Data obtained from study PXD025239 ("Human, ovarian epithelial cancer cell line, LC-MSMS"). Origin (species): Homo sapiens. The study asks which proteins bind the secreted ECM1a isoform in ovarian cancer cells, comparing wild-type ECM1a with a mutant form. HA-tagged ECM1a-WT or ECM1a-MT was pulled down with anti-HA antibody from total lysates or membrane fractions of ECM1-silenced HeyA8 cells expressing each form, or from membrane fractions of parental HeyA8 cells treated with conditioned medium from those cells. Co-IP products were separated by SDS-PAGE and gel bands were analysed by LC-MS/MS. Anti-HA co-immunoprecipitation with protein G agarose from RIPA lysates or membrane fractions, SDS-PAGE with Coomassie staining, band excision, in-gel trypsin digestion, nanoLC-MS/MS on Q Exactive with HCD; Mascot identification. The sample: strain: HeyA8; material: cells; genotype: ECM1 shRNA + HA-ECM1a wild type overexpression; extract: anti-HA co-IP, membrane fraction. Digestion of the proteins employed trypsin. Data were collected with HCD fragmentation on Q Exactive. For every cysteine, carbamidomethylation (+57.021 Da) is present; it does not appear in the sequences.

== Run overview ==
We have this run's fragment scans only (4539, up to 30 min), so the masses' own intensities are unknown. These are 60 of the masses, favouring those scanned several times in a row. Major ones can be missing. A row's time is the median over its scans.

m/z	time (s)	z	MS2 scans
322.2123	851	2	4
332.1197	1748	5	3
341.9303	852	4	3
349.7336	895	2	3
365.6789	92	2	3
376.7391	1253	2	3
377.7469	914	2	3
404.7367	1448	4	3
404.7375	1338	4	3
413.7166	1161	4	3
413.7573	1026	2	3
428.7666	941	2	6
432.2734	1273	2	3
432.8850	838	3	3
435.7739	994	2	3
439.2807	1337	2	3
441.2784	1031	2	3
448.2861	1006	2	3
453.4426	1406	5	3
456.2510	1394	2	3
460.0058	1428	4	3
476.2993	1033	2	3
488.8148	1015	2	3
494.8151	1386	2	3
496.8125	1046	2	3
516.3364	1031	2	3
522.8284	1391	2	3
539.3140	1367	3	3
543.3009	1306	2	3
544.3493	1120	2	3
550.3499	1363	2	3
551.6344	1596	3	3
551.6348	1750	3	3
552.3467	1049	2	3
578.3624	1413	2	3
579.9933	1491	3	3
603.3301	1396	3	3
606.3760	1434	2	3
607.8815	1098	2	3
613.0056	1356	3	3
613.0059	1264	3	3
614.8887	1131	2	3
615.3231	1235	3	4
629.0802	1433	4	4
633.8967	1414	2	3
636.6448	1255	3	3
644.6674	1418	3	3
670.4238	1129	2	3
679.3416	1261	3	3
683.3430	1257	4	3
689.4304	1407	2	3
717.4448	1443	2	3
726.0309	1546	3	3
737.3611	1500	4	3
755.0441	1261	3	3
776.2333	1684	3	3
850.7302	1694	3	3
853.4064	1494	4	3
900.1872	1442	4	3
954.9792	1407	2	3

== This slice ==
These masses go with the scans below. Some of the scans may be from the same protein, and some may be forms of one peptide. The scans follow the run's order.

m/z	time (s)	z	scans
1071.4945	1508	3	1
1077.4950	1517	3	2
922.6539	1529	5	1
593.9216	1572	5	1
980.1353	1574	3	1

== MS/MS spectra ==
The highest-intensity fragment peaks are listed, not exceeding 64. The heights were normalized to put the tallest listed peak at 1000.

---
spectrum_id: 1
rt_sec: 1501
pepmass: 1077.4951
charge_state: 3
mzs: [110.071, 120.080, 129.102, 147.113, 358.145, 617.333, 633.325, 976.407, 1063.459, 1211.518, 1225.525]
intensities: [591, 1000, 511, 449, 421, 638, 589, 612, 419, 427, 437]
Ions assigned: {"y1 +K": 147.113, "y5": 617.333, "b9": 976.407, "b10 +S": 1063.459, "y1-H2O": 129.102, "internal PME": 358.145, "imm H": 110.071, "imm F": 120.080}
Match: HGFESGDFVSFSEVQGM(+15.99)VELNGNQPMEIK as its M+2 isotope
Assignment confidence: doubtful
Also possible: HGFESGDFVSFSEVQGMVELNGNQPM(+15.99)EIK as its M+2 isotope - doubtful
Localization is not certain.
Protein: Ubiquitin-like modifier-activating enzyme 1 (UBA1, P22314), if the peptide is right

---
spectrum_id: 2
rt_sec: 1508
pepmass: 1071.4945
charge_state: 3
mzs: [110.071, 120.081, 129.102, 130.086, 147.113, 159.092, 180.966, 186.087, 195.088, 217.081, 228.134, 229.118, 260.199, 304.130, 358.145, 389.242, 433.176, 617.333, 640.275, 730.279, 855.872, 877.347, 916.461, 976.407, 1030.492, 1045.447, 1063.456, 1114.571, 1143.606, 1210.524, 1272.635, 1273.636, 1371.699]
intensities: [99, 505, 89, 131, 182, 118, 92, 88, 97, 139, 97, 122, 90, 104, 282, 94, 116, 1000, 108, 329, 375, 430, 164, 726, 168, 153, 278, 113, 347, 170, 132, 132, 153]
Ions assigned: {"y1 +K": 147.113, "y2 +I": 260.199, "y3 +E": 389.242, "y5 +PM": 617.333, "y8 +GNQ": 916.461, "y9 +N": 1030.492, "y11 +EL": 1272.635, "y12 +V": 1371.699, "b2 +HG": 195.088, "b7": 730.279, "b8 +F": 877.347, "b9 +V": 976.407, "b10 +S": 1063.456, "b11 +F": 1210.524, "b16 2+": 855.872, "y1-H2O": 129.102, "y1-NH3": 130.086, "b10-H2O": 1045.447, "b12-H2O 2+": 640.275, "internal QG": 186.087, "internal ES": 217.081, "internal VQ": 228.134, "internal EV": 229.118, "internal PME": 358.145, "imm H": 110.071, "imm F": 120.081, "y11 isotope": 1273.636}
Match: HGFESGDFVSFSEVQGMVELNGNQPMEIK
Assignment confidence: confident
Also possible: none
Protein: Ubiquitin-like modifier-activating enzyme 1 (UBA1, P22314)

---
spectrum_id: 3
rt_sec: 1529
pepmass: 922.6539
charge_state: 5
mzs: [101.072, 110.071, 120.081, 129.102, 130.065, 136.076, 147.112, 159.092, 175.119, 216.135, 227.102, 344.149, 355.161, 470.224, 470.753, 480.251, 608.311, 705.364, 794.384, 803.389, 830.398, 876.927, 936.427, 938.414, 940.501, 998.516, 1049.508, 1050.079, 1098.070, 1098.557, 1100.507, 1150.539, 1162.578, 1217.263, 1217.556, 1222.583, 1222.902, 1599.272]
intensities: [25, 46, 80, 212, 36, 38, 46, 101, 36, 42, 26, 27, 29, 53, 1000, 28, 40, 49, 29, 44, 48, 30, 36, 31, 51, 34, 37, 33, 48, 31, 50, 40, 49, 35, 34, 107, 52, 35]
Ions assigned: {"y1 +R": 175.119, "y7": 940.501, "y7 2+": 470.753, "b19 2+": 1049.508, "b29 2+": 1599.272, "imm Q": 101.072, "imm H": 110.071, "imm W": 159.092}
Match: REVLVEDMVSQEEAQGLPSSELDAVEN(+0.98)QLKWASWELHSLR
Assignment confidence: doubtful
Also possible: REVLVEDMVSQEEAQGLPSSELDAVENQLKWASWELHSLR as its M+1 isotope - doubtful; EAREPGRPTPTYHLVPNTSQSQVEEDVSSPPQRSSETM(+15.99)QLK - doubtful; REVLVEDMVSQ(+0.98)EEAQGLPSSELDAVENQLKWASWELHSLR - doubtful
Protein: Zinc finger protein 24 (ZNF24, P17028), if the peptide is right

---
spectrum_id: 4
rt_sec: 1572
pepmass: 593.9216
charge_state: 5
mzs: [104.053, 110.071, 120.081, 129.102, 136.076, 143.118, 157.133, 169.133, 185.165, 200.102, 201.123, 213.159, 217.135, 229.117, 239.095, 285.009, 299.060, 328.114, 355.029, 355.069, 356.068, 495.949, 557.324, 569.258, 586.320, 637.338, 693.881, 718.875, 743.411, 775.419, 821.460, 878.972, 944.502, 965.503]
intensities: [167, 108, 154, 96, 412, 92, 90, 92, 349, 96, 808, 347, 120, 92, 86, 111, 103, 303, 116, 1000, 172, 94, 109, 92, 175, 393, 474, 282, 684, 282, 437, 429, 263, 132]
Ions assigned: {"y9 2+": 557.324, "y10 2+ +C": 637.338, "y11 2+ +L": 693.881, "y12 2+ +V": 743.411, "y12 3+": 495.949, "y14 2+ +GV": 821.460, "y15 2+ +D": 878.972, "y15 3+": 586.320, "y16 2+ +M": 944.502, "b2 +VI": 213.159, "y6-NH3": 775.419, "a2": 185.165, "internal GAA": 200.102, "internal DI-CO": 201.123, "internal DI": 229.117, "internal PDD": 328.114, "internal PDDIGA": 569.258, "imm M": 104.053, "imm H": 110.071}
Match: VILPDDIGAALMDGVVLCHLANHIRPR
Assignment confidence: fairly confident
Also possible: none
Protein: Leucine-rich repeat and calponin homology domain-containing protein 2 (LRCH2, Q5VUJ6)

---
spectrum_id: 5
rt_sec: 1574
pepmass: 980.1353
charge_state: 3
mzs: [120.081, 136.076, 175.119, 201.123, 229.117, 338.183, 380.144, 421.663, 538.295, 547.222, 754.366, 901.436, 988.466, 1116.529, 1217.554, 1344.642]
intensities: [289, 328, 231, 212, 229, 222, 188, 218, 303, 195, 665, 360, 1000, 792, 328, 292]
Ions assigned: {"y1 +R": 175.119, "y2 +Y": 338.183, "y4 +TV": 538.295, "y6 +TD": 754.366, "y7 +F": 901.436, "y8 +S": 988.466, "y9 +Q": 1116.529, "y11 +DI": 1344.642, "b11": 1217.554, "internal LS": 201.123, "internal DL": 229.117, "internal TYD": 380.144, "imm F": 120.081, "imm Y": 136.076}
Match: KTENSENLSVDLTYDIQSFTDTVYR
Assignment confidence: fairly confident
Also possible: none
Protein: Poly(A) polymerase alpha (PAPOLA, P51003)

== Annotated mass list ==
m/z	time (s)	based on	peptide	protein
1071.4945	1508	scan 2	HGFESGDFVSFSEVQGMVELNGNQPMEIK	UBA1
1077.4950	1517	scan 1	HGFESGDFVSFSEVQGM(+15.99)VELNGNQPMEIK as its M+2 isotope (only a guess)	UBA1, if the peptide is right
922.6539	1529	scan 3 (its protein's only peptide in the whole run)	REVLVEDMVSQEEAQGLPSSELDAVEN(+0.98)QLKWASWELHSLR (only a guess)	ZNF24, if the peptide is right (rests on one peptide)
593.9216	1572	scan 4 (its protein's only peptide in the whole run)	VILPDDIGAALMDGVVLCHLANHIRPR	LRCH2 (rests on one peptide)
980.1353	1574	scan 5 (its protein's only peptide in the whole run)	KTENSENLSVDLTYDIQSFTDTVYR	PAPOLA (rests on one peptide)